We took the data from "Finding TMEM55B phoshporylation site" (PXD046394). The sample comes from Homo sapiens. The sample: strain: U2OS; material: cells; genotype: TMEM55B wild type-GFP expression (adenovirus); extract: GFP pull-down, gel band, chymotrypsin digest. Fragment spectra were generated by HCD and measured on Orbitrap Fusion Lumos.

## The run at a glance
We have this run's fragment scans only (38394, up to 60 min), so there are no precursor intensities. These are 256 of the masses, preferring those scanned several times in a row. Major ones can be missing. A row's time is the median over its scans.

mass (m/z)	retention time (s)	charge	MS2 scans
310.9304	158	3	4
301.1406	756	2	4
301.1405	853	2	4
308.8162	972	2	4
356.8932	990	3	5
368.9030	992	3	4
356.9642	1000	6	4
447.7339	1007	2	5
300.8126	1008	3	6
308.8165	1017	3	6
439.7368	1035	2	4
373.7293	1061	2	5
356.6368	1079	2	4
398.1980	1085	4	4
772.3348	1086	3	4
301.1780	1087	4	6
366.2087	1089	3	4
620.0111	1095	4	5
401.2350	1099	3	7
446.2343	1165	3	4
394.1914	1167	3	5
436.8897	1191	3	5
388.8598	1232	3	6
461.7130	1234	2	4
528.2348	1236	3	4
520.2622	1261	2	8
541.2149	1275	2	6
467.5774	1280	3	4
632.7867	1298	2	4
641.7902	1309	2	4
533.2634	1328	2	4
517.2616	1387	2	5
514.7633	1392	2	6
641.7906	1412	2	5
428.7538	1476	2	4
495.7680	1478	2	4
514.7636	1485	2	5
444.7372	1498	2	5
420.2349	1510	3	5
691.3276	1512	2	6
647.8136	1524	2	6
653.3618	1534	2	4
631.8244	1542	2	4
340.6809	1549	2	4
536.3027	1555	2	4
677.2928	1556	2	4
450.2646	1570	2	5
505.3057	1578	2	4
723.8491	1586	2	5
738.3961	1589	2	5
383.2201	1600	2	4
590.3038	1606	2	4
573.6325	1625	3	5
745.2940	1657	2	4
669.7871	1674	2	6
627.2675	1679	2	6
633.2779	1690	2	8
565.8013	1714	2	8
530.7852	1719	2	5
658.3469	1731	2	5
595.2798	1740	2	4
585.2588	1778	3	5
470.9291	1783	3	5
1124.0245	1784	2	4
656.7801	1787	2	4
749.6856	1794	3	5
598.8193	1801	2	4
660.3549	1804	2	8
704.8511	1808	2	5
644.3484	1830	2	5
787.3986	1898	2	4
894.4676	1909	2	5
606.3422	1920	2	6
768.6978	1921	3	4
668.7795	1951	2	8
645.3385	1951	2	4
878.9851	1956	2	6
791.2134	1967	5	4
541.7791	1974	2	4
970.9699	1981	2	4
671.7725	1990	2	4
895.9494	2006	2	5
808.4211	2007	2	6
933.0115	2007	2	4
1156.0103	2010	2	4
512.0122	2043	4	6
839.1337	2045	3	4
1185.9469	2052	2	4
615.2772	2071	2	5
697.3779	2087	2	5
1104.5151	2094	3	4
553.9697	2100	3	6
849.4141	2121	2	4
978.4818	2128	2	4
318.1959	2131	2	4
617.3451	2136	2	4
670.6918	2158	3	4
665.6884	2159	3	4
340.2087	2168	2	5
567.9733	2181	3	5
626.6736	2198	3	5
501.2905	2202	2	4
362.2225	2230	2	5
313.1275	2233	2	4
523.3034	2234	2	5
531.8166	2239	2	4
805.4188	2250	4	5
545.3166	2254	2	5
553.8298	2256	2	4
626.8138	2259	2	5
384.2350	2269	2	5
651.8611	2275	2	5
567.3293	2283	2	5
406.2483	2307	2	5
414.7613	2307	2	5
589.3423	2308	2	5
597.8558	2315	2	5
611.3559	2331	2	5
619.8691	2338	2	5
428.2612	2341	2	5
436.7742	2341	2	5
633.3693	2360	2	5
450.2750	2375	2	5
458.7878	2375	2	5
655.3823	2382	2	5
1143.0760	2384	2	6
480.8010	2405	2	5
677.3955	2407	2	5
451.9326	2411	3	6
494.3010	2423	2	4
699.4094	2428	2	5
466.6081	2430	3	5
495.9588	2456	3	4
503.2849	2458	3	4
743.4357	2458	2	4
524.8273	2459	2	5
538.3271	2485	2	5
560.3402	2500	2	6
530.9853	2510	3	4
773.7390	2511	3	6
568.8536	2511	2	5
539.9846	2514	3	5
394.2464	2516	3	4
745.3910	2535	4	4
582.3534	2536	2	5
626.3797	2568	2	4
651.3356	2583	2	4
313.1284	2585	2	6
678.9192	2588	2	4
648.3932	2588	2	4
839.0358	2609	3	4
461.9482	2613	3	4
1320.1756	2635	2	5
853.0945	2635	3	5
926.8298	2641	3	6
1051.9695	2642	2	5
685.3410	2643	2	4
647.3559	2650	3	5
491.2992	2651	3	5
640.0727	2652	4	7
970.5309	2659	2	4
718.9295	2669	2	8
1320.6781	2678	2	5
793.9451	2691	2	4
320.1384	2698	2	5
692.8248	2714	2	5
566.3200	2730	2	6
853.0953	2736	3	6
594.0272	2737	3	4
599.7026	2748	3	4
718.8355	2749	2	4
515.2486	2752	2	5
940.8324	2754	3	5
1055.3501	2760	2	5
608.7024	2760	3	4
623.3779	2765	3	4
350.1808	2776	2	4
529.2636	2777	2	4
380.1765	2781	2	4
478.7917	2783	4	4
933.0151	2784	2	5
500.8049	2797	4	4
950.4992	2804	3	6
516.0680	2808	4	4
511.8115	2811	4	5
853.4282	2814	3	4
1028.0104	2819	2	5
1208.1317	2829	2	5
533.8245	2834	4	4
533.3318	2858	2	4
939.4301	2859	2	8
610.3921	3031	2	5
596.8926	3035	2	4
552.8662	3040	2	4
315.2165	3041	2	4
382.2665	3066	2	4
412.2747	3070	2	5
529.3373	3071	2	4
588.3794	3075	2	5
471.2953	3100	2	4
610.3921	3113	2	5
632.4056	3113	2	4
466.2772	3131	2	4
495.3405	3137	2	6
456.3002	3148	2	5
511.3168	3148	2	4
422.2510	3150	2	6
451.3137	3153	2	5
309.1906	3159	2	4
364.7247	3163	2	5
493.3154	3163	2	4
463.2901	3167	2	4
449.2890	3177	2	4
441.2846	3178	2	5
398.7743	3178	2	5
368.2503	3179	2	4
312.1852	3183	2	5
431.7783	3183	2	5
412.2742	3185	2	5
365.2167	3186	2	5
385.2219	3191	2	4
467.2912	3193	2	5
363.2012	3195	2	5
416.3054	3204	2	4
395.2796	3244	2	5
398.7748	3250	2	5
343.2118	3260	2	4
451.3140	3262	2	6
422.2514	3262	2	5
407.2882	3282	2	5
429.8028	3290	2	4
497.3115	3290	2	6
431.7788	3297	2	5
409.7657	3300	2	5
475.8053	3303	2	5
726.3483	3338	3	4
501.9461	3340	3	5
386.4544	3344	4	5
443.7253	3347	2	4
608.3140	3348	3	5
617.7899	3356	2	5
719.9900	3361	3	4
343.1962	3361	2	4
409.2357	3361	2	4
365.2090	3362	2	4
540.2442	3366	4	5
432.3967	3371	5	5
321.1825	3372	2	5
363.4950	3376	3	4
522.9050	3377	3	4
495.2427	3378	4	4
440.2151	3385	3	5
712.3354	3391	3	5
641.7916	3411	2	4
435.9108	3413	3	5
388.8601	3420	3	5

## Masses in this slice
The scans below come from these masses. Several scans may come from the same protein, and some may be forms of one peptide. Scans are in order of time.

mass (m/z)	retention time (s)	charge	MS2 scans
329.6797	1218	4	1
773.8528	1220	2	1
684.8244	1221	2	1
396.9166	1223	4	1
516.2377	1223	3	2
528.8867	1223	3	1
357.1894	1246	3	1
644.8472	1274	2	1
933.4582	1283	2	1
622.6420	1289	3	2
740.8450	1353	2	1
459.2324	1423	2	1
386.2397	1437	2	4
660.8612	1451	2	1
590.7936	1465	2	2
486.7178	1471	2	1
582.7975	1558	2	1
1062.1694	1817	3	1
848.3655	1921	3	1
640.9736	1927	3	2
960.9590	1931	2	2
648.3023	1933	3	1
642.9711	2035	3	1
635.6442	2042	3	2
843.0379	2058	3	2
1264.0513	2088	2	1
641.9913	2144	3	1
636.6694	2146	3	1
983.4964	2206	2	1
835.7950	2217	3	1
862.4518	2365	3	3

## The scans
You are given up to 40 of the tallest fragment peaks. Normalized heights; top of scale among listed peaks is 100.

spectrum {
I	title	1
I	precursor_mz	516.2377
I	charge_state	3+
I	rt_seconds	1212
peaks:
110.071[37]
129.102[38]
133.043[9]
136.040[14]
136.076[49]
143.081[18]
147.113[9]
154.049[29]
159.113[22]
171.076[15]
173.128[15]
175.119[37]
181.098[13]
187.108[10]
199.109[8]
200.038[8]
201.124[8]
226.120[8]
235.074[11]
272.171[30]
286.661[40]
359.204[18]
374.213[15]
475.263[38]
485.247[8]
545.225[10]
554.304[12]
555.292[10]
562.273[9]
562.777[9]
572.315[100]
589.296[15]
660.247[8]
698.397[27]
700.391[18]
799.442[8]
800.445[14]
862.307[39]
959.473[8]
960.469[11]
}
Interpretation: AKDDDDSDIPTAQR
Match confidence: confident, 98%
Protein: C-Jun-amino-terminal kinase-interacting protein 4 (SPAG9, O60271)
Explained peaks: 175.119 y1 | 286.661 y5 2+ | 374.213 y3 | 475.263 y4 | 545.225 b5 | 554.304 y5-H2O | 555.292 y5-NH3 | 572.315 y5 | 660.247 b6 | 862.307 b8
Apparently also in the isolation window: SM[Oxidation]SVYC[Carbamidomethyl]TPNKPSR/3 at m/z 514.91, with 235.074 b2 | 359.204 y3 | 698.397 y6 | 799.442 y7 | 959.473 y8

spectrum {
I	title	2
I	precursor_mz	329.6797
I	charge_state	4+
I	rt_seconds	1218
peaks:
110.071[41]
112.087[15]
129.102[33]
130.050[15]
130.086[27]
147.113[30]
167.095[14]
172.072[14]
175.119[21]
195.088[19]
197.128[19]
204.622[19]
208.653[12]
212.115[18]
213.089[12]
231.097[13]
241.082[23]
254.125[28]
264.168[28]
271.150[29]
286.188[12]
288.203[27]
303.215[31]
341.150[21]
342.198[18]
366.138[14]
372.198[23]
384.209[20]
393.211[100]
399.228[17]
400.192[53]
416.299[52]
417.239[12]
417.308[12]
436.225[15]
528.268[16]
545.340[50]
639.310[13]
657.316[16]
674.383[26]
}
Interpretation: NRELEEELRK
Match confidence: confident, 99%
Protein: C-Jun-amino-terminal kinase-interacting protein 4 (SPAG9, O60271)
Explained peaks: 112.087 imm. R-NH3 | 129.102 y1-H2O | 130.086 y1-NH3 | 147.113 y1 | 208.653 y3 2+ | 254.125 b2-NH3 | 264.168 y4-H2O 2+ | 271.150 b2 | 286.188 y2-NH3 | 303.215 y2 | 372.198 a3 | 393.211 y6-H2O 2+ | 400.192 b3 | 416.299 y3 | 545.340 y4 | 674.383 y5

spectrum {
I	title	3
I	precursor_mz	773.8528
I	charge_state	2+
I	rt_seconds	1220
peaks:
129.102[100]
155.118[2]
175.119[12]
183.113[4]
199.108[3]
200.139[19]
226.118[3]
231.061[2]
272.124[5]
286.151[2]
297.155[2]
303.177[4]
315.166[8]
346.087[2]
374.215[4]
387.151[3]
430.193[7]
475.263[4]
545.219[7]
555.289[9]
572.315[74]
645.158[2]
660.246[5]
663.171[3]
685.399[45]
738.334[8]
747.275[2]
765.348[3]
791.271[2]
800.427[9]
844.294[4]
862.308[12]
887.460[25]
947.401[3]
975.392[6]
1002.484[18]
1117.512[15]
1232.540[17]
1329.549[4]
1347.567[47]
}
The same neutral mass as scan 1, in a different charge state and at about the same time. The peaks in common include scan 1's b5, b6, b8, y1, y3, y4 and y5.
Interpretation: AKDDDDSDIPTAQR
Match confidence: confident, 99%
Protein: C-Jun-amino-terminal kinase-interacting protein 4 (SPAG9, O60271)
Explained peaks: 175.119 y1 | 183.113 b2-NH3 | 199.108 internal PT | 200.139 b2 | 231.061 internal DD | 286.151 y2-NH3 | 297.155 b3-H2O | 303.177 y2 | 315.166 b3 | 346.087 internal DDD | 374.215 y3 | 430.193 b4 | 475.263 y4 | 545.219 b5 | 555.289 y5-NH3 | 572.315 y5 | 660.246 b6 | 685.399 y6 | 738.334 y13 2+ | 747.275 b7 | 800.427 y7 | 844.294 b8-H2O | 862.308 b8 | 887.460 y8 | 947.401 a9 | 975.392 b9 | 1002.484 y9 | 1117.512 y10 | 1232.540 y11 | 1329.549 y12-H2O | 1347.567 y12

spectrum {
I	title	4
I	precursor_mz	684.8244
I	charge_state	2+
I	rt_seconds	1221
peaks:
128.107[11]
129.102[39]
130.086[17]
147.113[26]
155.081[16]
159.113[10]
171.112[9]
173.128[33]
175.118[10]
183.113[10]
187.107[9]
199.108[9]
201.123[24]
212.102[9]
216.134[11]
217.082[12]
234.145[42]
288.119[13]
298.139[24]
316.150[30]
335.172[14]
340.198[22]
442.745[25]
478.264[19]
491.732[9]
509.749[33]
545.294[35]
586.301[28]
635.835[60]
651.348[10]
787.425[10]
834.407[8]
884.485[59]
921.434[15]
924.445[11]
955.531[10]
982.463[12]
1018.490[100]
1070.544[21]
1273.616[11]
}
Interpretation: VTDAPNKS[Phospho]EISK
Match confidence: probable, 95%
Protein: C-Jun-amino-terminal kinase-interacting protein 4 (SPAG9, O60271)
Explained peaks: 129.102 y1-H2O | 130.086 y1-NH3 | 147.113 y1 | 173.128 a2 | 183.113 b2-H2O | 201.123 b2 | 212.102 internal PN | 216.134 y2-H2O | 217.082 internal TD | 234.145 y2 | 288.119 internal TDA | 298.139 b3-H2O | 316.150 b3 | 340.198 internal PNK | 442.745 y8-H3PO4 2+ | 478.264 y9-H3PO4 2+ | 491.732 y8 2+ | 545.294 y5-H3PO4 | 586.301 y11-H3PO4 2+ | 635.835 parent-H3PO4 2+ | 787.425 y7-H3PO4 | 884.485 y8-H3PO4 | 924.445 b9-H3PO4 | 982.463 y8 | 1070.544 y10-H3PO4

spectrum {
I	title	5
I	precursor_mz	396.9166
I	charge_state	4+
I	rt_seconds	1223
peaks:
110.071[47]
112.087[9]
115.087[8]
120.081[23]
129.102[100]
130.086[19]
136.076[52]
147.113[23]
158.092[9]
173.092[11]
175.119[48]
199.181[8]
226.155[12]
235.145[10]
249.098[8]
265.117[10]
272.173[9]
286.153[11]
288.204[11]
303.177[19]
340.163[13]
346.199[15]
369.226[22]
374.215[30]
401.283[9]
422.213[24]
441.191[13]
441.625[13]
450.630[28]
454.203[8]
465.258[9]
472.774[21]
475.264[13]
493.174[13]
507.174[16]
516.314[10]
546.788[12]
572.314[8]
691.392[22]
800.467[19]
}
Interpretation: AKDDDDSDIPTAQR with a calcium ion in place of two protons (+37.947 Da); the site is not settled
Match confidence: possible, 40%
Protein: C-Jun-amino-terminal kinase-interacting protein 4 (SPAG9, O60271), if the peptide is right
Explained peaks: 112.087 imm. R-NH3 | 158.092 y1-NH3 | 175.119 y1 | 286.153 y2-NH3 | 303.177 y2 | 374.215 y3 | 441.625 b8-H2O 2+ | 450.630 b8 2+ | 454.203 y8-H2O 2+ | 475.264 y4 | 507.174 b9 2+ | 572.314 y5

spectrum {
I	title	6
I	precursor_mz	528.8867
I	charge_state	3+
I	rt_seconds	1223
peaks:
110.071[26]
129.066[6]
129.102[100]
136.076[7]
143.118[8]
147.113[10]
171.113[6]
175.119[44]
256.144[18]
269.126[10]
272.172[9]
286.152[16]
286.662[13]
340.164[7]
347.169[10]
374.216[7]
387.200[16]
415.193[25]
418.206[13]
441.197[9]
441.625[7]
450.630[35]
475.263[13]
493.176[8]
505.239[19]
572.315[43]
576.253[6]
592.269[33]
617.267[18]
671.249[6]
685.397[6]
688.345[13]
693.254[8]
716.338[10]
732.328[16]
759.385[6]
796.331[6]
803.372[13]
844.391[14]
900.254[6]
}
Interpretation: AKDDDDSDIPTAQR with a calcium ion in place of two protons (+37.947 Da) (unlocalised)
Match confidence: possible, 40%
Protein: C-Jun-amino-terminal kinase-interacting protein 4 (SPAG9, O60271), if the peptide is right
Explained peaks: 175.119 y1 | 286.152 y2-NH3 | 286.662 y5 2+ | 374.216 y3 | 441.625 b8-H2O 2+ | 450.630 b8 2+ | 475.263 y4 | 572.315 y5 | 685.397 y6 | 693.254 y12 2+ | 900.254 b8

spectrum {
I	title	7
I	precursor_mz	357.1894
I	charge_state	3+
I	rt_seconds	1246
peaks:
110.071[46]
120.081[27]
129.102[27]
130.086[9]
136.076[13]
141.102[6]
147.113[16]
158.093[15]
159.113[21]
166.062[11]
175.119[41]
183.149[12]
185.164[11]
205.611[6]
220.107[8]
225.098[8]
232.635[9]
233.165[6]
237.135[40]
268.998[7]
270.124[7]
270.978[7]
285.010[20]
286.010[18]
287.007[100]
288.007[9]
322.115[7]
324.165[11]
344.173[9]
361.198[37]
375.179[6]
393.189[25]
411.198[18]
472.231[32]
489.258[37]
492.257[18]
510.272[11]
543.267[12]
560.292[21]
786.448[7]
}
Interpretation: VHSSVAQWR
Match confidence: confident, 99%
Protein: C-Jun-amino-terminal kinase-interacting protein 4 (SPAG9, O60271)
Explained peaks: 110.071 imm. H | 158.093 y1-NH3 | 175.119 y1 | 225.098 internal HS | 237.135 b2 | 324.165 b3 | 344.173 y2-NH3 | 361.198 y2 | 393.189 b4-H2O | 411.198 b4 | 472.231 y3-NH3 | 489.258 y3 | 492.257 b5-H2O | 510.272 b5 | 543.267 y4-NH3 | 560.292 y4

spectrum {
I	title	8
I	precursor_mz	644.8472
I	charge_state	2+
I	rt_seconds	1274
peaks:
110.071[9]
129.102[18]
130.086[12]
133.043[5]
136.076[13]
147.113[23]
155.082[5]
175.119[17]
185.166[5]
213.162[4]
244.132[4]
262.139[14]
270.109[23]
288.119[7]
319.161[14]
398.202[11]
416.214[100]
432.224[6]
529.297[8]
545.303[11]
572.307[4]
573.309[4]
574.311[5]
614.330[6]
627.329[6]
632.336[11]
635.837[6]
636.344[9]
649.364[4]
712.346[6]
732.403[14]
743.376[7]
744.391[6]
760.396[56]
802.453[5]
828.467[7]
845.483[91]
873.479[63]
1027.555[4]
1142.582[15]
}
Interpretation: RSSTLSQLPGDK
Match confidence: confident, 99%
Protein: C-Jun-amino-terminal kinase-interacting protein 4 (SPAG9, O60271)
Explained peaks: 129.102 y1-H2O | 130.086 y1-NH3 | 147.113 y1 | 155.082 internal PG | 244.132 y2-H2O | 262.139 y2 | 270.109 internal PGD | 319.161 y3 | 398.202 y4-H2O | 416.214 y4 | 432.224 b4 | 529.297 y5 | 545.303 b5 | 614.330 b6-H2O | 632.336 b6 | 635.837 parent-H2O 2+ | 636.344 parent-H2O 2+ 13C | 732.403 a7 | 744.391 y7 | 760.396 b7 | 845.483 a8 | 873.479 b8 | 1027.555 b10 | 1142.582 b11

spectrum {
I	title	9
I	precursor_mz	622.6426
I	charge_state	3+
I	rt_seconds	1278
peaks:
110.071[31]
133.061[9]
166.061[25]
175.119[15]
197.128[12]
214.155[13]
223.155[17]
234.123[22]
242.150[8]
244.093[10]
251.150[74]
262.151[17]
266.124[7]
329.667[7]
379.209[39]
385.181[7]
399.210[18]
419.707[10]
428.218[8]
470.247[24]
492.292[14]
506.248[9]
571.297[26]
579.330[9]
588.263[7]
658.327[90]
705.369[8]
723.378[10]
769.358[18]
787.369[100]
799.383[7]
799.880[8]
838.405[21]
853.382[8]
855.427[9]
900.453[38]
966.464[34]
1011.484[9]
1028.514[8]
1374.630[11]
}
Interpretation: LHQLSGSDQLESTAHSR
Match confidence: confident, 99%
Protein: C-Jun-amino-terminal kinase-interacting protein 4 (SPAG9, O60271)
Explained peaks: 110.071 imm. H | 175.119 y1 | 214.155 internal QL-CO | 223.155 a2 | 242.150 internal QL | 244.093 internal DQ | 251.150 b2 | 262.151 y2 | 266.124 internal HQ | 329.667 y6 2+ | 379.209 b3 | 385.181 y7-H2O 2+ | 399.210 y3 | 419.707 b8 2+ | 470.247 y4 | 492.292 b4 | 506.248 y9-NH3 2+ | 571.297 y5 | 579.330 b5 | 658.327 y6 | 705.369 b7-H2O | 723.378 b7 | 769.358 y7-H2O | 787.369 y7 | 799.383 y15-H2O 2+ | 799.880 y15-NH3 2+ | 838.405 b8 | 900.453 y8 | 966.464 b9 | 1011.484 y9-NH3 | 1028.514 y9 | 1374.630 y13

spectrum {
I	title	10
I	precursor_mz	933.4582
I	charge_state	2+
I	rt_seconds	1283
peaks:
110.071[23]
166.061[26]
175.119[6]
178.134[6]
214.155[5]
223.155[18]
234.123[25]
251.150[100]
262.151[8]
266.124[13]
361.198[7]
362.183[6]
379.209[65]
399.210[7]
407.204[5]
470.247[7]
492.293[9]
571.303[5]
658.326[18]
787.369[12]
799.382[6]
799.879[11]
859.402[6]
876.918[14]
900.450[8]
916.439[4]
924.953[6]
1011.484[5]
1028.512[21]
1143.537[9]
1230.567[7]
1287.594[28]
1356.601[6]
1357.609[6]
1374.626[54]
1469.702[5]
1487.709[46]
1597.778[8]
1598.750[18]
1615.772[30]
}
Same neutral mass as scan 9, at another charge and at about the same time. The peaks in common include that scan's y2, y3, y4, y6, y7, y8, y9 and y13.
Interpretation: LHQLSGSDQLESTAHSR
Match confidence: confident, 99%
Protein: C-Jun-amino-terminal kinase-interacting protein 4 (SPAG9, O60271)
Explained peaks: 110.071 imm. H | 175.119 y1 | 223.155 a2 | 251.150 b2 | 262.151 y2 | 266.124 internal HQ | 361.198 b3-H2O | 362.183 b3-NH3 | 379.209 b3 | 399.210 y3 | 470.247 y4 | 492.293 b4 | 658.326 y6 | 787.369 y7 | 799.382 y15-H2O 2+ | 799.879 y15-NH3 2+ | 876.918 y16 2+ | 900.450 y8 | 924.953 parent-NH3 2+ | 1011.484 y9-NH3 | 1028.512 y9 | 1143.537 y10 | 1230.567 y11 | 1287.594 y12 | 1357.609 y13-NH3 | 1374.626 y13 | 1469.702 y14-H2O | 1487.709 y14 | 1598.750 y15-NH3 | 1615.772 y15

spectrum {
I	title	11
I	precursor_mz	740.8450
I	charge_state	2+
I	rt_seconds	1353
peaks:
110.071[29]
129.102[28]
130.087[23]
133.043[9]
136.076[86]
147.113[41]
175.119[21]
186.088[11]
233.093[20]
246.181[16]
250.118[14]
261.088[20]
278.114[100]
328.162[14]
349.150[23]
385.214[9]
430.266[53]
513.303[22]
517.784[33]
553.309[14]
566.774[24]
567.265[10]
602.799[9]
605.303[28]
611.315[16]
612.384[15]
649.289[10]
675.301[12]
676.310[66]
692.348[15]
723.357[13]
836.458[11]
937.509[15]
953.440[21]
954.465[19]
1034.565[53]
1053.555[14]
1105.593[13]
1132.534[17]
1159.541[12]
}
Interpretation: YNAPTSHVT[Phospho]PSVK
Match confidence: probable, 90%
Runners-up: YNAPTS[Phospho]HVTPSVK (unlikely, 5%)
Protein: C-Jun-amino-terminal kinase-interacting protein 4 (SPAG9, O60271)
Explained peaks (top candidate): 110.071 imm. H | 129.102 y1-H2O | 130.087 y1-NH3 | 136.076 imm. Y | 147.113 y1 | 186.088 internal NA | 246.181 y2 | 250.118 a2 | 261.088 b2-NH3 | 278.114 b2 | 349.150 b3 | 430.266 y4 | 513.303 y5-H3PO4 | 517.784 y10-H3PO4 2+ | 553.309 y11-H3PO4 2+ | 566.774 y10 2+ | 836.458 y8-H3PO4 | 937.509 y9-H3PO4 | 953.440 b9-H3PO4 | 1034.565 y10-H3PO4 | 1105.593 y11-H3PO4 | 1132.534 y10

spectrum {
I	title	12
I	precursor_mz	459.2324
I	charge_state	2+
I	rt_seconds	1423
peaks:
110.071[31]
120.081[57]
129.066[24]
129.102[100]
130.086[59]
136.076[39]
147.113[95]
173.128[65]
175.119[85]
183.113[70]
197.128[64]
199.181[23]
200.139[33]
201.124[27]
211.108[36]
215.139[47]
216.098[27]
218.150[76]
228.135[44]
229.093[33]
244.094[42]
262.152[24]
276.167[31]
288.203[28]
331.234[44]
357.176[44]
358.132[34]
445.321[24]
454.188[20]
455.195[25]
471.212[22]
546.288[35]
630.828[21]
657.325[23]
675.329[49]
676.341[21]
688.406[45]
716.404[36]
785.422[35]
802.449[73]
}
Interpretation: ELEEELR
Match confidence: probable, 95%
Protein: C-Jun-amino-terminal kinase-interacting protein 4 (SPAG9, O60271)
Explained peaks: 175.119 y1 | 215.139 a2 | 288.203 y2 | 546.288 y4 | 657.325 y5-H2O | 675.329 y5

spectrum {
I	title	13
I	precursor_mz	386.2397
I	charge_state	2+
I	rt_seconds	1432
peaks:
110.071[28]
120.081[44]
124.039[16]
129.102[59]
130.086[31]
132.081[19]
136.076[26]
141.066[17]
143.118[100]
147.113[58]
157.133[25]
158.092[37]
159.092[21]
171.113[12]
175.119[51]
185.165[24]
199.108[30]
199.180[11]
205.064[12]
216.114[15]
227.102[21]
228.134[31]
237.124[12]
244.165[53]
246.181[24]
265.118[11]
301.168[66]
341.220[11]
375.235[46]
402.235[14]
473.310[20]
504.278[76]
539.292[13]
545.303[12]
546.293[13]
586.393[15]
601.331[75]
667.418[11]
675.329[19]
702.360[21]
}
Interpretation: NALNIVK
Match confidence: confident, 99%
Protein: C-Jun-amino-terminal kinase-interacting protein 4 (SPAG9, O60271)
Explained peaks: 129.102 y1-H2O | 130.086 y1-NH3 | 147.113 y1 | 158.092 a2 | 246.181 y2 | 473.310 y4 | 586.393 y5

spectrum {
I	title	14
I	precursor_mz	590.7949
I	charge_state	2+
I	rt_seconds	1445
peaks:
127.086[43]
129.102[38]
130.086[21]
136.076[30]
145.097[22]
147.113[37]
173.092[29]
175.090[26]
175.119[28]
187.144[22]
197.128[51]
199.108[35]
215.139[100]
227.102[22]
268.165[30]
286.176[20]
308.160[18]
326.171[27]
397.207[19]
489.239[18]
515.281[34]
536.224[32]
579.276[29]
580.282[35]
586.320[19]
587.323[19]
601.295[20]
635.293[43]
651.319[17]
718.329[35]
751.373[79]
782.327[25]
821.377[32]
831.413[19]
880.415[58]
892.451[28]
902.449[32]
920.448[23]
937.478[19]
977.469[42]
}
Interpretation: ITALM[Oxidation]VSC[Carbamidomethyl]NR
Match confidence: confident, 99%
Protein: C-Jun-amino-terminal kinase-interacting protein 4 (SPAG9, O60271)
Explained peaks: 175.119 y1 | 187.144 a2 | 197.128 b2-H2O | 215.139 b2 | 268.165 b3-H2O | 286.176 b3 | 536.224 y4 | 635.293 y5 | 718.329 y6-CH4SO | 782.327 y6 | 831.413 y7-CH4SO | 902.449 y8-CH4SO

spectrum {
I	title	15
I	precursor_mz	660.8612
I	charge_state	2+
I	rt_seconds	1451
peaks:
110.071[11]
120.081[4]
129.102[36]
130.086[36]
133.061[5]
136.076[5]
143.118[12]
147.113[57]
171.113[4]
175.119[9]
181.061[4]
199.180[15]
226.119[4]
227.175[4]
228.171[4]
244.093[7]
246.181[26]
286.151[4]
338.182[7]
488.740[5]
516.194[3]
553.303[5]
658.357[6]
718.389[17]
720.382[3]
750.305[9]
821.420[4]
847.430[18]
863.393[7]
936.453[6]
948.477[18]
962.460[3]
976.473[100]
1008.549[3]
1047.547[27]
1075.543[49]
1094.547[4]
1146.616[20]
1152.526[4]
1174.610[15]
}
Interpretation: LIGRYDEEVVK
Match confidence: confident, 99%
Protein: C-Jun-amino-terminal kinase-interacting protein 4 (SPAG9, O60271)
Explained peaks: 129.102 y1-H2O | 130.086 y1-NH3 | 136.076 imm. Y | 147.113 y1 | 199.180 a2 | 227.175 b2 | 228.171 y2-H2O | 246.181 y2 | 488.740 b8 2+ | 718.389 b6 | 847.430 b7 | 948.477 a8 | 976.473 b8 | 1047.547 a9 | 1075.543 b9 | 1094.547 y9 | 1146.616 a10 | 1174.610 b10
Apparently also in the isolation window: GLSEDTTEETLK/2 at m/z 661.82, with 171.113 b2 | 720.382 y6 | 821.420 y7 | 936.453 y8 | 1152.526 y10

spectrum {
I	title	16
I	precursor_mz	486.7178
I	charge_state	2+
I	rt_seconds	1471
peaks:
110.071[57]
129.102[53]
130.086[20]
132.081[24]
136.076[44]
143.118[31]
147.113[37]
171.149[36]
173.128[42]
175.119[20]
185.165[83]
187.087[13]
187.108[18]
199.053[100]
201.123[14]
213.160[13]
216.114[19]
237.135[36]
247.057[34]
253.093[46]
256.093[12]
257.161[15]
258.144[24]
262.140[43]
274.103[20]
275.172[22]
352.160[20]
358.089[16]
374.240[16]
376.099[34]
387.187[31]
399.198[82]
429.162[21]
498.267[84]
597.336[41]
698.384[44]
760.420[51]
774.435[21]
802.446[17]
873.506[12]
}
Interpretation: C[Pyro-carbamidomethyl]MTVVHDK
Match confidence: likely, 75%
Protein: C-Jun-amino-terminal kinase-interacting protein 4 (SPAG9, O60271), if the peptide is right
Explained peaks: 110.071 imm. H | 129.102 y1-H2O | 130.086 y1-NH3 | 147.113 y1 | 247.057 a2 | 262.140 y2 | 352.160 internal VHD | 358.089 b3-H2O | 376.099 b3 | 399.198 y3 | 498.267 y4 | 597.336 y5 | 698.384 y6

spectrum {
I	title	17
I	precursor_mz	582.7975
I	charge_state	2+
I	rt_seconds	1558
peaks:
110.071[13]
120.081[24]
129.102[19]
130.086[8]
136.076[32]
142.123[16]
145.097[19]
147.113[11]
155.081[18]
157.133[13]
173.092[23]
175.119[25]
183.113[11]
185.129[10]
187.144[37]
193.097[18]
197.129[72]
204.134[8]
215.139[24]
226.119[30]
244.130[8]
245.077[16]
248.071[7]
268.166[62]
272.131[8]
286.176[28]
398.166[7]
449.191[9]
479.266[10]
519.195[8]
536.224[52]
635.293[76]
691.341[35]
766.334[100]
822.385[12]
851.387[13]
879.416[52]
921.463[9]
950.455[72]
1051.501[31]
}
Against scan 14, the neutral mass is about 15.99 Da lighter. The peaks in common include that scan's b2, b3, y1, y4 and y5. Shifted by that mass: that scan's y6 to 766.334.
Interpretation: ITALMVSC[Carbamidomethyl]NR
Match confidence: confident, 99%
Protein: C-Jun-amino-terminal kinase-interacting protein 4 (SPAG9, O60271)
Explained peaks: 145.097 internal TA-CO | 155.081 internal TA-H2O | 157.133 internal AL-CO | 173.092 internal TA | 175.119 y1 | 185.129 internal AL | 187.144 a2 | 197.129 b2-H2O | 215.139 b2 | 248.071 internal SC[Carbamidomethyl] | 268.166 b3-H2O | 286.176 b3 | 449.191 y3 | 519.195 y4-NH3 | 536.224 y4 | 635.293 y5 | 766.334 y6 | 879.416 y7 | 950.455 y8 | 1051.501 y9

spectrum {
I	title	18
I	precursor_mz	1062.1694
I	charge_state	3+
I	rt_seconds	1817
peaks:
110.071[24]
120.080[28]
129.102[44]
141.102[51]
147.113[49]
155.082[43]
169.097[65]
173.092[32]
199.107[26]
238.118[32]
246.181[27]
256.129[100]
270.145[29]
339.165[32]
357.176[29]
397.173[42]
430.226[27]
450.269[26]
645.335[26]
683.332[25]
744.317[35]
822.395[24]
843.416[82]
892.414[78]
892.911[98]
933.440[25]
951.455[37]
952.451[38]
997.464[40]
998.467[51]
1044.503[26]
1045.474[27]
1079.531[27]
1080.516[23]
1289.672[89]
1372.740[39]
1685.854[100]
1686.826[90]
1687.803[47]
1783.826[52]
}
Interpretation: ATTPASTANSDVATIPTDT[Phospho]PLKEENEGFVK
Match confidence: likely, 75%
Runners-up: ATTPASTANSDVATIPT[Phospho]DTPLKEENEGFVK (unlikely, 15%)
Protein: C-Jun-amino-terminal kinase-interacting protein 4 (SPAG9, O60271)
Explained peaks (top candidate): 120.080 imm. F | 129.102 y1-H2O | 141.102 internal PA-CO | 147.113 y1 | 155.082 b2-H2O | 169.097 internal PA | 173.092 b2 | 199.107 internal TP | 246.181 y2 | 256.129 b3-H2O | 270.145 internal TPA | 357.176 internal TPAS | 450.269 y4 | 645.335 y11 2+ | 683.332 b8-H2O | 822.395 y7 | 843.416 y15-H3PO4 2+ | 892.414 y15 2+ | 892.911 y15 2+ 13C | 933.440 y8-H2O | 951.455 y8 | 952.451 y8 13C | 1079.531 y9 | 1289.672 y11 | 1685.854 y15-H3PO4 | 1783.826 y15

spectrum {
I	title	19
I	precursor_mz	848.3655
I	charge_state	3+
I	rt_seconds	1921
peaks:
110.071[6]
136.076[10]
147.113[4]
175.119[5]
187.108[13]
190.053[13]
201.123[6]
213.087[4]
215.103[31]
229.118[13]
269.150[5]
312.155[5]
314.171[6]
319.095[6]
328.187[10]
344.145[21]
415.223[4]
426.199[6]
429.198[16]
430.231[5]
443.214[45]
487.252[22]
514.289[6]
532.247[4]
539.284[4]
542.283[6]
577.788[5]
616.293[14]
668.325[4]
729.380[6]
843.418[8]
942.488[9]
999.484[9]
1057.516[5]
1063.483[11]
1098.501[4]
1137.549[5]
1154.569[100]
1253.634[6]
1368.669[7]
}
Interpretation: [Acetyl]-M[Oxidation]ELEDGVVYQEEPGGSGAVM[Oxidation]SER
Match confidence: possible, 60%
Protein: C-Jun-amino-terminal kinase-interacting protein 4 (SPAG9, O60271), if the peptide is right
Explained peaks: 136.076 imm. Y | 175.119 y1 | 190.053 b1 | 319.095 b2 | 532.247 y11 2+ | 999.484 y11-CH4SO | 1063.483 y11

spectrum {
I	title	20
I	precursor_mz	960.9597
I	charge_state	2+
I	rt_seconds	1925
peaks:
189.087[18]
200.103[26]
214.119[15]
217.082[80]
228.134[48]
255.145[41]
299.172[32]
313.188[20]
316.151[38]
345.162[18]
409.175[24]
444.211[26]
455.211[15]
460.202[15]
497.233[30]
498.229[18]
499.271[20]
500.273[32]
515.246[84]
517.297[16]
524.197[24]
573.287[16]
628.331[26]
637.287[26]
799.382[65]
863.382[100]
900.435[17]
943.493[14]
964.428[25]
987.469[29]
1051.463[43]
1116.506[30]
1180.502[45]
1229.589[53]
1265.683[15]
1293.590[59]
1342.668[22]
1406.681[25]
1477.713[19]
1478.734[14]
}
Interpretation: SEVQAIIESTPELDM[Oxidation]DK
Match confidence: confident, 99%
Protein: C-Jun-amino-terminal kinase-interacting protein 4 (SPAG9, O60271)
Explained peaks: 189.087 a2 | 200.103 internal QA | 217.082 b2 | 228.134 internal VQ | 299.172 internal VQA | 313.188 internal QAI | 316.151 b3 | 409.175 y3 | 444.211 b4 | 455.211 internal PELD | 460.202 y4-CH4SO | 497.233 b5-H2O | 515.246 b5 | 524.197 y4 | 573.287 y5-CH4SO | 628.331 b6 | 637.287 y5 | 799.382 y7-CH4SO | 863.382 y7 | 900.435 y8-CH4SO | 964.428 y8 | 987.469 y9-CH4SO | 1051.463 y9 | 1116.506 y10-CH4SO | 1180.502 y10 | 1229.589 y11-CH4SO | 1293.590 y11 | 1342.668 y12-CH4SO | 1406.681 y12 | 1477.713 y13

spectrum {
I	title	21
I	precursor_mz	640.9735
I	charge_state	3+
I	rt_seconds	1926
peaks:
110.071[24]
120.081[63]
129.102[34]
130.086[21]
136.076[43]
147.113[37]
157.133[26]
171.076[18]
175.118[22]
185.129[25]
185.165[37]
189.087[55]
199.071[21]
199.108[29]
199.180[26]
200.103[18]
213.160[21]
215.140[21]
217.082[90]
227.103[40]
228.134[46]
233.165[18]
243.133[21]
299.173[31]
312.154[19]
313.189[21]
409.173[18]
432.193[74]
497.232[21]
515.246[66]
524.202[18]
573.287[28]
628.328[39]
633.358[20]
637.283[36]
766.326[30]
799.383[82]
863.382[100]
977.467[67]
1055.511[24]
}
The same neutral mass as scan 20, at another charge and at about the same time. Recurring here: scan 20's b2, b5, b6, y3, y4, y5 and y7.
Interpretation: SEVQAIIESTPELDM[Oxidation]DK
Match confidence: confident, 99%
Protein: C-Jun-amino-terminal kinase-interacting protein 4 (SPAG9, O60271)
Explained peaks: 129.102 y1-H2O | 130.086 y1-NH3 | 147.113 y1 | 157.133 internal AI-CO | 185.129 internal AI | 189.087 a2 | 199.071 b2-H2O | 199.108 internal TP | 200.103 internal QA | 215.140 internal IE-CO | 217.082 b2 | 227.103 internal PE | 228.134 internal VQ | 243.133 internal IE | 299.173 internal VQA | 313.189 internal QAI | 409.173 y3 | 432.193 y7 2+ | 497.232 b5-H2O | 515.246 b5 | 524.202 y4 | 573.287 y5-CH4SO | 628.328 b6 | 637.283 y5 | 766.326 y6 | 799.383 y7-CH4SO | 863.382 y7

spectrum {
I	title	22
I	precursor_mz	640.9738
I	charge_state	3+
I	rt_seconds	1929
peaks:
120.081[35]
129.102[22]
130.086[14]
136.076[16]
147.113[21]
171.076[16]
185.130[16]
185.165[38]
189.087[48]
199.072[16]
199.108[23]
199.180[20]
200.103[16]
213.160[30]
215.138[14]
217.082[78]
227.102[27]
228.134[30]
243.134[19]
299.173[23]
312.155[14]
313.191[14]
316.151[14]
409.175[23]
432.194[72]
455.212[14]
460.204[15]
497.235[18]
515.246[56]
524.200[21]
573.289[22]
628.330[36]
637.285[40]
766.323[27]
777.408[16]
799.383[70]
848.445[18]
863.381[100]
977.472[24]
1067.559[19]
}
Same precursor as scan 21 and at about the same time. Shared peaks include that scan's b6, y1, y3, y4, y5, y6, y7 and y7 2+.
Interpretation: SEVQAIIESTPELDM[Oxidation]DK
Match confidence: confident, 99%
Protein: C-Jun-amino-terminal kinase-interacting protein 4 (SPAG9, O60271)
Explained peaks: 129.102 y1-H2O | 130.086 y1-NH3 | 147.113 y1 | 185.130 internal AI | 189.087 a2 | 199.072 b2-H2O | 199.108 internal TP | 200.103 internal QA | 215.138 internal IE-CO | 217.082 b2 | 227.102 internal PE | 228.134 internal VQ | 243.134 internal IE | 299.173 internal VQA | 316.151 b3 | 409.175 y3 | 432.194 y7 2+ | 455.212 internal PELD | 460.204 y4-CH4SO | 497.235 b5-H2O | 515.246 b5 | 524.200 y4 | 573.289 y5-CH4SO | 628.330 b6 | 637.285 y5 | 766.323 y6 | 799.383 y7-CH4SO | 863.381 y7

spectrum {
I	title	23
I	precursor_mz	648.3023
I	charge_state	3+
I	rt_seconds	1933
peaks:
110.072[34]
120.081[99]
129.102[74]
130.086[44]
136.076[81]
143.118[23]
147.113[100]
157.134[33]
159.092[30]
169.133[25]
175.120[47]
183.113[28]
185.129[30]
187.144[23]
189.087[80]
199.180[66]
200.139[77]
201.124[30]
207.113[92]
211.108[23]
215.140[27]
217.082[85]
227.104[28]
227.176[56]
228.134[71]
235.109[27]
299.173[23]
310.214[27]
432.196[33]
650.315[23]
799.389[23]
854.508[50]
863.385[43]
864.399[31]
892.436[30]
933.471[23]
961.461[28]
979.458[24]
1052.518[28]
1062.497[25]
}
Interpretation: SEVQAIIESTPELDM[Oxidation]DK, carrying a sodium ion in place of a proton (+21.982 Da) at an undetermined site
Match confidence: possible, 40%
Protein: C-Jun-amino-terminal kinase-interacting protein 4 (SPAG9, O60271), if the peptide is right
Explained peaks: 129.102 y1-H2O | 130.086 y1-NH3 | 147.113 y1 | 189.087 a2 | 217.082 b2 | 299.173 internal VQA | 432.196 y7 2+ | 799.389 y7-CH4SO | 863.385 y7 | 892.436 b8 | 961.461 b9-H2O | 979.458 b9 | 1062.497 b10-H2O

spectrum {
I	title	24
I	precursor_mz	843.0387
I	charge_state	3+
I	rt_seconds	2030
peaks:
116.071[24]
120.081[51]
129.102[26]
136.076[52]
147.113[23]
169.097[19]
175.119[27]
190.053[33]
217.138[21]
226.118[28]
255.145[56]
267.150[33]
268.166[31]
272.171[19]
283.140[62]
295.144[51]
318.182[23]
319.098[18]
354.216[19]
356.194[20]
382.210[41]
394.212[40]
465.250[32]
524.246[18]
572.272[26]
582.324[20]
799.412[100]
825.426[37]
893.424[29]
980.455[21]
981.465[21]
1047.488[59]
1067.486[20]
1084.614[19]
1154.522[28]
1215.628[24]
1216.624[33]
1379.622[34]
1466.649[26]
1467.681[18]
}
Interpretation: [Acetyl]-M[Oxidation]ELEDGVVYQEEPGGSGAVMSER
Match confidence: possible, 60%
Protein: C-Jun-amino-terminal kinase-interacting protein 4 (SPAG9, O60271), if the peptide is right
Explained peaks: 136.076 imm. Y | 175.119 y1 | 190.053 b1 | 319.098 b2 | 524.246 y11 2+ | 893.424 y9 | 1047.488 y11
Apparently also in the isolation window: FFVAVPGQVISPQSSSSGTDLTGDK/3 at m/z 842.09, with 147.113 y1 | 295.144 b2 | 394.212 b3 | 465.250 b4 | 980.455 y10 | 1067.486 y11 | 1154.522 y12 | 1379.622 y14

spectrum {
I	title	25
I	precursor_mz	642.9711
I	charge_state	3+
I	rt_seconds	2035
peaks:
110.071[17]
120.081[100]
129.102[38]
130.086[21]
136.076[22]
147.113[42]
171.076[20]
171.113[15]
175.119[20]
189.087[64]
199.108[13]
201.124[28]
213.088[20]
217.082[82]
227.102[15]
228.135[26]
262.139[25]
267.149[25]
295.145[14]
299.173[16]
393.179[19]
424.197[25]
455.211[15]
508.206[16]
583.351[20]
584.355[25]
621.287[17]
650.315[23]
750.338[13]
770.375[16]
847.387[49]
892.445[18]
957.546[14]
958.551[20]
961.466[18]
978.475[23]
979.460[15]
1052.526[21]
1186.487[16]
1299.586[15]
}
Against scan 20, this peptide measures about 5.99 Da heavier. The peaks in common include scan 20's b2. Shifted by that mass: scan 20's y10 to 1186.487, y11 to 1299.586.
Interpretation: SEVQAIIESTPELDMDK + a sodium ion in place of a proton (+21.982 Da) (site open)
Match confidence: probable, 90%
Protein: C-Jun-amino-terminal kinase-interacting protein 4 (SPAG9, O60271)
Explained peaks: 129.102 y1-H2O | 130.086 y1-NH3 | 147.113 y1 | 171.113 internal TP-CO | 189.087 a2 | 199.108 internal TP | 217.082 b2 | 227.102 internal PE | 228.135 internal VQ | 262.139 y2 | 299.173 internal VQA | 393.179 y3 | 424.197 y7 2+ | 455.211 internal PELD | 508.206 y4 | 621.287 y5 | 750.338 y6 | 847.387 y7 | 892.445 b8 | 961.466 b9-H2O | 979.460 b9 | 1186.487 y10 | 1299.586 y11

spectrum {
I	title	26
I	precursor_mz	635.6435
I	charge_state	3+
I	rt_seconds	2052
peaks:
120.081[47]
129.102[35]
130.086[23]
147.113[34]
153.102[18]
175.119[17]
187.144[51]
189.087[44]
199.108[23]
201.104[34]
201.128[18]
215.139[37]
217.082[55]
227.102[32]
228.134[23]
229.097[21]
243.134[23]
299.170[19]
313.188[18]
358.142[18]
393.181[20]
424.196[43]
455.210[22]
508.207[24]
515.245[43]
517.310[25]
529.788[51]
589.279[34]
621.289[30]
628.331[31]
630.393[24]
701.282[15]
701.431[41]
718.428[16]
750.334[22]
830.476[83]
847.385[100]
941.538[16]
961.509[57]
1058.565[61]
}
Relative to scan 21, the neutral mass is about 15.99 Da lighter. Recurring here: scan 21's b2, b5, b6 and y1. Moved by the same mass: scan 21's y3 to 393.181, y4 to 508.207, y5 to 621.289, y6 to 750.334, y7 to 847.385.
Interpretation: SEVQAIIESTPELDMDK
Match confidence: confident, 99%
Protein: C-Jun-amino-terminal kinase-interacting protein 4 (SPAG9, O60271)
Explained peaks: 129.102 y1-H2O | 130.086 y1-NH3 | 147.113 y1 | 189.087 a2 | 217.082 b2 | 299.170 internal VQA | 313.188 internal QAI | 393.181 y3 | 424.196 y7 2+ | 455.210 internal PELD | 508.207 y4 | 515.245 b5 | 621.289 y5 | 628.331 b6 | 701.282 internal PELDMD | 750.334 y6 | 847.385 y7

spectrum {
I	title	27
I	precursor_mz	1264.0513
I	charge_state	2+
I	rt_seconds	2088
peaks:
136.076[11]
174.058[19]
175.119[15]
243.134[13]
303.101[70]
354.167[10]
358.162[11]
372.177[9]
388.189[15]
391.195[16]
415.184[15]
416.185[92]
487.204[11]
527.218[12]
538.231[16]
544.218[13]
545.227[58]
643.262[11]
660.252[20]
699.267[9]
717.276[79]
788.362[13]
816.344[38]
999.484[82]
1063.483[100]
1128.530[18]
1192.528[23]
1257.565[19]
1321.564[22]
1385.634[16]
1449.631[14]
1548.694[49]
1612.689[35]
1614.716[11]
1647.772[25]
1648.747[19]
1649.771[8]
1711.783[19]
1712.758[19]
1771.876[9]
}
Interpretation: [Acetyl]-MELEDGVVYQEEPGGSGAVM[Oxidation]SER
Match confidence: confident, 99%
Protein: C-Jun-amino-terminal kinase-interacting protein 4 (SPAG9, O60271)
Explained peaks: 136.076 imm. Y | 174.058 b1 | 175.119 y1 | 243.134 internal EL | 303.101 b2 | 354.167 internal ELE-H2O | 358.162 internal LED | 372.177 internal ELE | 388.189 a3 | 391.195 y3 | 415.184 internal LEDG | 416.185 b3 | 487.204 internal ELED | 527.218 b4-H2O | 538.231 y4 | 545.227 b4 | 660.252 b5 | 699.267 b6-H2O | 717.276 b6 | 816.344 b7 | 999.484 y11-CH4SO | 1063.483 y11 | 1128.530 y12-CH4SO | 1192.528 y12 | 1257.565 y13-CH4SO | 1321.564 y13 | 1385.634 y14-CH4SO | 1449.631 y14 | 1548.694 y15-CH4SO | 1612.689 y15

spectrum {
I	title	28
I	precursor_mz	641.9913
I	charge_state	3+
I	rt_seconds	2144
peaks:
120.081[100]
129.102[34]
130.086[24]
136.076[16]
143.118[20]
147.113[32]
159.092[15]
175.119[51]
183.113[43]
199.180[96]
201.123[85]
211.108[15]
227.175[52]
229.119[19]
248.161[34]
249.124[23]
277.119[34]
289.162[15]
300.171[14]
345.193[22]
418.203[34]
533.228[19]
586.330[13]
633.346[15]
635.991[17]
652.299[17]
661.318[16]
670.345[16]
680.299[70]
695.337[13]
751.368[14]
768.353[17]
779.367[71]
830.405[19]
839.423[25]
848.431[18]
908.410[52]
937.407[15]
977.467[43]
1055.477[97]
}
Interpretation: EVENLILENTQLLETK with a calcium ion in place of two protons (+37.947 Da) (unlocalised)
Match confidence: possible, 40%
Protein: C-Jun-amino-terminal kinase-interacting protein 4 (SPAG9, O60271), if the peptide is right
Explained peaks: 129.102 y1-H2O | 130.086 y1-NH3 | 147.113 y1 | 201.123 a2 | 211.108 b2-H2O | 229.119 b2 | 248.161 y2 | 635.991 parent-H2O 3+ | 670.345 y11 2+ | 839.423 y14-H2O 2+ | 848.431 y14 2+

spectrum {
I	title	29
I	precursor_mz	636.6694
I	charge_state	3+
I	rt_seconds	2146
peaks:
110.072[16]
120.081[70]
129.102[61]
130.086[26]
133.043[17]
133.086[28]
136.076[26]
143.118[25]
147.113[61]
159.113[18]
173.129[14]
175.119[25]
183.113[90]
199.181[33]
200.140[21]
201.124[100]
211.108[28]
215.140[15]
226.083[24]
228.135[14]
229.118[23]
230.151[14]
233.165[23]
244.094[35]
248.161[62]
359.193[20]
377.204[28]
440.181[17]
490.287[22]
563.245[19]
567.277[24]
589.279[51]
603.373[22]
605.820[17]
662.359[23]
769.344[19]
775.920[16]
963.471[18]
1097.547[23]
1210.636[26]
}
Interpretation: EVENLILENTQLLETK plus a sodium ion in place of a proton (+21.982 Da), site not determined
Match confidence: probable, 90%
Protein: C-Jun-amino-terminal kinase-interacting protein 4 (SPAG9, O60271)
Explained peaks: 129.102 y1-H2O | 130.086 y1-NH3 | 147.113 y1 | 200.140 internal NL-CO | 201.124 a2 | 211.108 b2-H2O | 226.083 internal EN-H2O | 228.135 internal NL | 229.118 b2 | 230.151 y2-H2O | 244.094 internal EN | 248.161 y2 | 359.193 y3-H2O | 377.204 y3 | 490.287 y4 | 567.277 b5-H2O | 603.373 y5 | 605.820 y10 2+ | 662.359 y11 2+ | 775.920 y13 2+ | 1097.547 y9 | 1210.636 y10

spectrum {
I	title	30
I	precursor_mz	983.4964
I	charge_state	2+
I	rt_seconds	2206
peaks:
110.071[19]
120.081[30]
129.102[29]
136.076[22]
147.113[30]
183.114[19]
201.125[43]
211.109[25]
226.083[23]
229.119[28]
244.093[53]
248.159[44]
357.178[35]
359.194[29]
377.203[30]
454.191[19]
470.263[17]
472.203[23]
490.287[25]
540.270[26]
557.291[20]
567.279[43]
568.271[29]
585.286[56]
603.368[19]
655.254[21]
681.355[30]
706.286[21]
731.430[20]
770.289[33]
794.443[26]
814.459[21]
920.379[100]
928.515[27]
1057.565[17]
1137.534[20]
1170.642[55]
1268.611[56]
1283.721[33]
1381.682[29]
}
Compared with scan 29, this peptide measures about 57.99 Da heavier. Shared peaks include that scan's b2, y1, y2, y3, y4 and y5. Moved by the same mass: scan 29's y10 to 1268.611.
Interpretation: EVENLILENT[Phospho]QLLETK
Match confidence: confident, 98%
Protein: C-Jun-amino-terminal kinase-interacting protein 4 (SPAG9, O60271)
Explained peaks: 129.102 y1-H2O | 147.113 y1 | 201.125 a2 | 211.109 b2-H2O | 226.083 internal EN-H2O | 229.119 b2 | 244.093 internal EN | 248.159 y2 | 357.178 internal ENL | 359.194 y3-H2O | 377.203 y3 | 454.191 b4-H2O | 470.263 internal ENLI | 472.203 b4 | 490.287 y4 | 557.291 a5 | 567.279 b5-H2O | 568.271 b5-NH3 | 585.286 b5 | 603.368 y5 | 681.355 b6-NH3 | 731.430 y6 | 814.459 y7-H3PO4 | 928.515 y8-H3PO4 | 1057.565 y9-H3PO4 | 1137.534 y9-H2O | 1170.642 y10-H3PO4 | 1268.611 y10 | 1283.721 y11-H3PO4 | 1381.682 y11

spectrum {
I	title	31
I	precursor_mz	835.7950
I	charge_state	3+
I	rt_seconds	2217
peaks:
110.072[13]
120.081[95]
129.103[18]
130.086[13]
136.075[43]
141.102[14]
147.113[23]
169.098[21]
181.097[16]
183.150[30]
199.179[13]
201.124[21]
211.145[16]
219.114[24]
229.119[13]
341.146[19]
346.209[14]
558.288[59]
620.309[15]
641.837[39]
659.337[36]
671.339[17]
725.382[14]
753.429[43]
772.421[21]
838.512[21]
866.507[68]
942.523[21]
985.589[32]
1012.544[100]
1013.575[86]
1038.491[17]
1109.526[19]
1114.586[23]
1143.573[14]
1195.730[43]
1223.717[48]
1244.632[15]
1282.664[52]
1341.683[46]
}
Interpretation: ERPISLGIFPLPAGDGLLTPDAQK
Match confidence: probable, 90%
Protein: C-Jun-amino-terminal kinase-interacting protein 4 (SPAG9, O60271)
Explained peaks: 120.081 imm. F | 129.103 y1-H2O | 130.086 y1-NH3 | 141.102 internal PA-CO | 147.113 y1 | 169.098 internal PA | 183.150 internal PI-CO | 201.124 internal IS | 211.145 internal PI | 341.146 internal PAGD | 346.209 y3 | 558.288 y5 | 641.837 y13 2+ | 659.337 y6 | 753.429 b7 | 772.421 y7 | 838.512 a8 | 866.507 b8 | 942.523 y9 | 985.589 a9 | 1013.575 b9 | 1114.586 y11 | 1195.730 a11 | 1223.717 b11 | 1282.664 y13

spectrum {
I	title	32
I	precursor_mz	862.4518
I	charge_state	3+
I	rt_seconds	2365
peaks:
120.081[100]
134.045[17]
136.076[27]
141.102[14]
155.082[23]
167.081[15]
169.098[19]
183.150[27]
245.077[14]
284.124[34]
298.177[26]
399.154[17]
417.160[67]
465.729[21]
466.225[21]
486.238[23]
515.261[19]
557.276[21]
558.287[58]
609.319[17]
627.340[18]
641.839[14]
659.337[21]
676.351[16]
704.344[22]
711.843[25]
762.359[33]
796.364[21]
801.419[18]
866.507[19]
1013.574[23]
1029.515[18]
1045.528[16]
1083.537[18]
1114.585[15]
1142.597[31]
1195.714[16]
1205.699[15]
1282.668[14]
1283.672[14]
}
Interpretation: unassigned

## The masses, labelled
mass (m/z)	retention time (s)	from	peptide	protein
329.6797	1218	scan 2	NRELEEELRK	SPAG9
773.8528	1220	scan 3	AKDDDDSDIPTAQR	SPAG9
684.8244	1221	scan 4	VTDAPNKS[Phospho]EISK	SPAG9
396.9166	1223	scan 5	AKDDDDSDIPTAQR with a calcium ion in place of two protons (+37.947 Da); the site is not settled (only a guess)	SPAG9, if the peptide is right
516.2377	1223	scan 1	AKDDDDSDIPTAQR	SPAG9
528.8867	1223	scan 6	AKDDDDSDIPTAQR plus a calcium ion in place of two protons (+37.947 Da), site not determined (only a guess)	SPAG9, if the peptide is right
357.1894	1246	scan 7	VHSSVAQWR	SPAG9
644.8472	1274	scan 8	RSSTLSQLPGDK	SPAG9
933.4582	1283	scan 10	LHQLSGSDQLESTAHSR	SPAG9
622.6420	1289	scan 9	LHQLSGSDQLESTAHSR	SPAG9
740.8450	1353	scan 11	YNAPTSHVT[Phospho]PSVK (site uncertain)	SPAG9
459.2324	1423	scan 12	ELEEELR	SPAG9
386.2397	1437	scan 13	NALNIVK	SPAG9
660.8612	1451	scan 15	LIGRYDEEVVK	SPAG9
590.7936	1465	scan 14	ITALM[Oxidation]VSC[Carbamidomethyl]NR	SPAG9
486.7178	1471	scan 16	C[Pyro-carbamidomethyl]MTVVHDK (uncertain)	SPAG9, if the peptide is right
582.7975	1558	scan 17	ITALMVSC[Carbamidomethyl]NR	SPAG9
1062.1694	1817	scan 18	ATTPASTANSDVATIPTDT[Phospho]PLKEENEGFVK (site uncertain)	SPAG9
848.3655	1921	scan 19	[Acetyl]-M[Oxidation]ELEDGVVYQEEPGGSGAVM[Oxidation]SER (uncertain)	SPAG9, if the peptide is right
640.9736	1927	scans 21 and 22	SEVQAIIESTPELDM[Oxidation]DK	SPAG9
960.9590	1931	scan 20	SEVQAIIESTPELDM[Oxidation]DK	SPAG9
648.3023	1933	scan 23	SEVQAIIESTPELDM[Oxidation]DK plus a sodium ion in place of a proton (+21.982 Da), site not determined (only a guess)	SPAG9, if the peptide is right
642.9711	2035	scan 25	SEVQAIIESTPELDMDK, carrying a sodium ion in place of a proton (+21.982 Da) at an undetermined site	SPAG9
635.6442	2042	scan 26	SEVQAIIESTPELDMDK	SPAG9
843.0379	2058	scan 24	[Acetyl]-M[Oxidation]ELEDGVVYQEEPGGSGAVMSER (uncertain)	SPAG9, if the peptide is right
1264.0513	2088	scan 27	[Acetyl]-MELEDGVVYQEEPGGSGAVM[Oxidation]SER	SPAG9
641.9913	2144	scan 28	EVENLILENTQLLETK + a calcium ion in place of two protons (+37.947 Da) (site open) (only a guess)	SPAG9, if the peptide is right
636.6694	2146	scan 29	EVENLILENTQLLETK, carrying a sodium ion in place of a proton (+21.982 Da) at an undetermined site	SPAG9
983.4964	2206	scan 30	EVENLILENT[Phospho]QLLETK	SPAG9
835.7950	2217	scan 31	ERPISLGIFPLPAGDGLLTPDAQK	SPAG9
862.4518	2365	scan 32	unknown	-

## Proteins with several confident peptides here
- Scans 1, 2, 3, 4, 7, 8, 9, 10, 11, 12, 13, 14, 15, 17, 18, 20, 21, 22, 25, 26, 27, 29, 30 and 31: 16 peptides of C-Jun-amino-terminal kinase-interacting protein 4 (SPAG9, O60271). These scans cover residues 1-23, 38-48, 179-195, 199-222, 274-315, 339-355, 409-431, 466-475, 487-500, 578-590, 592-603, 983-991 and 1148-1157 of its 1321 residues. Scans 5, 6, 16, 19, 23, 24 and 28 may belong here too.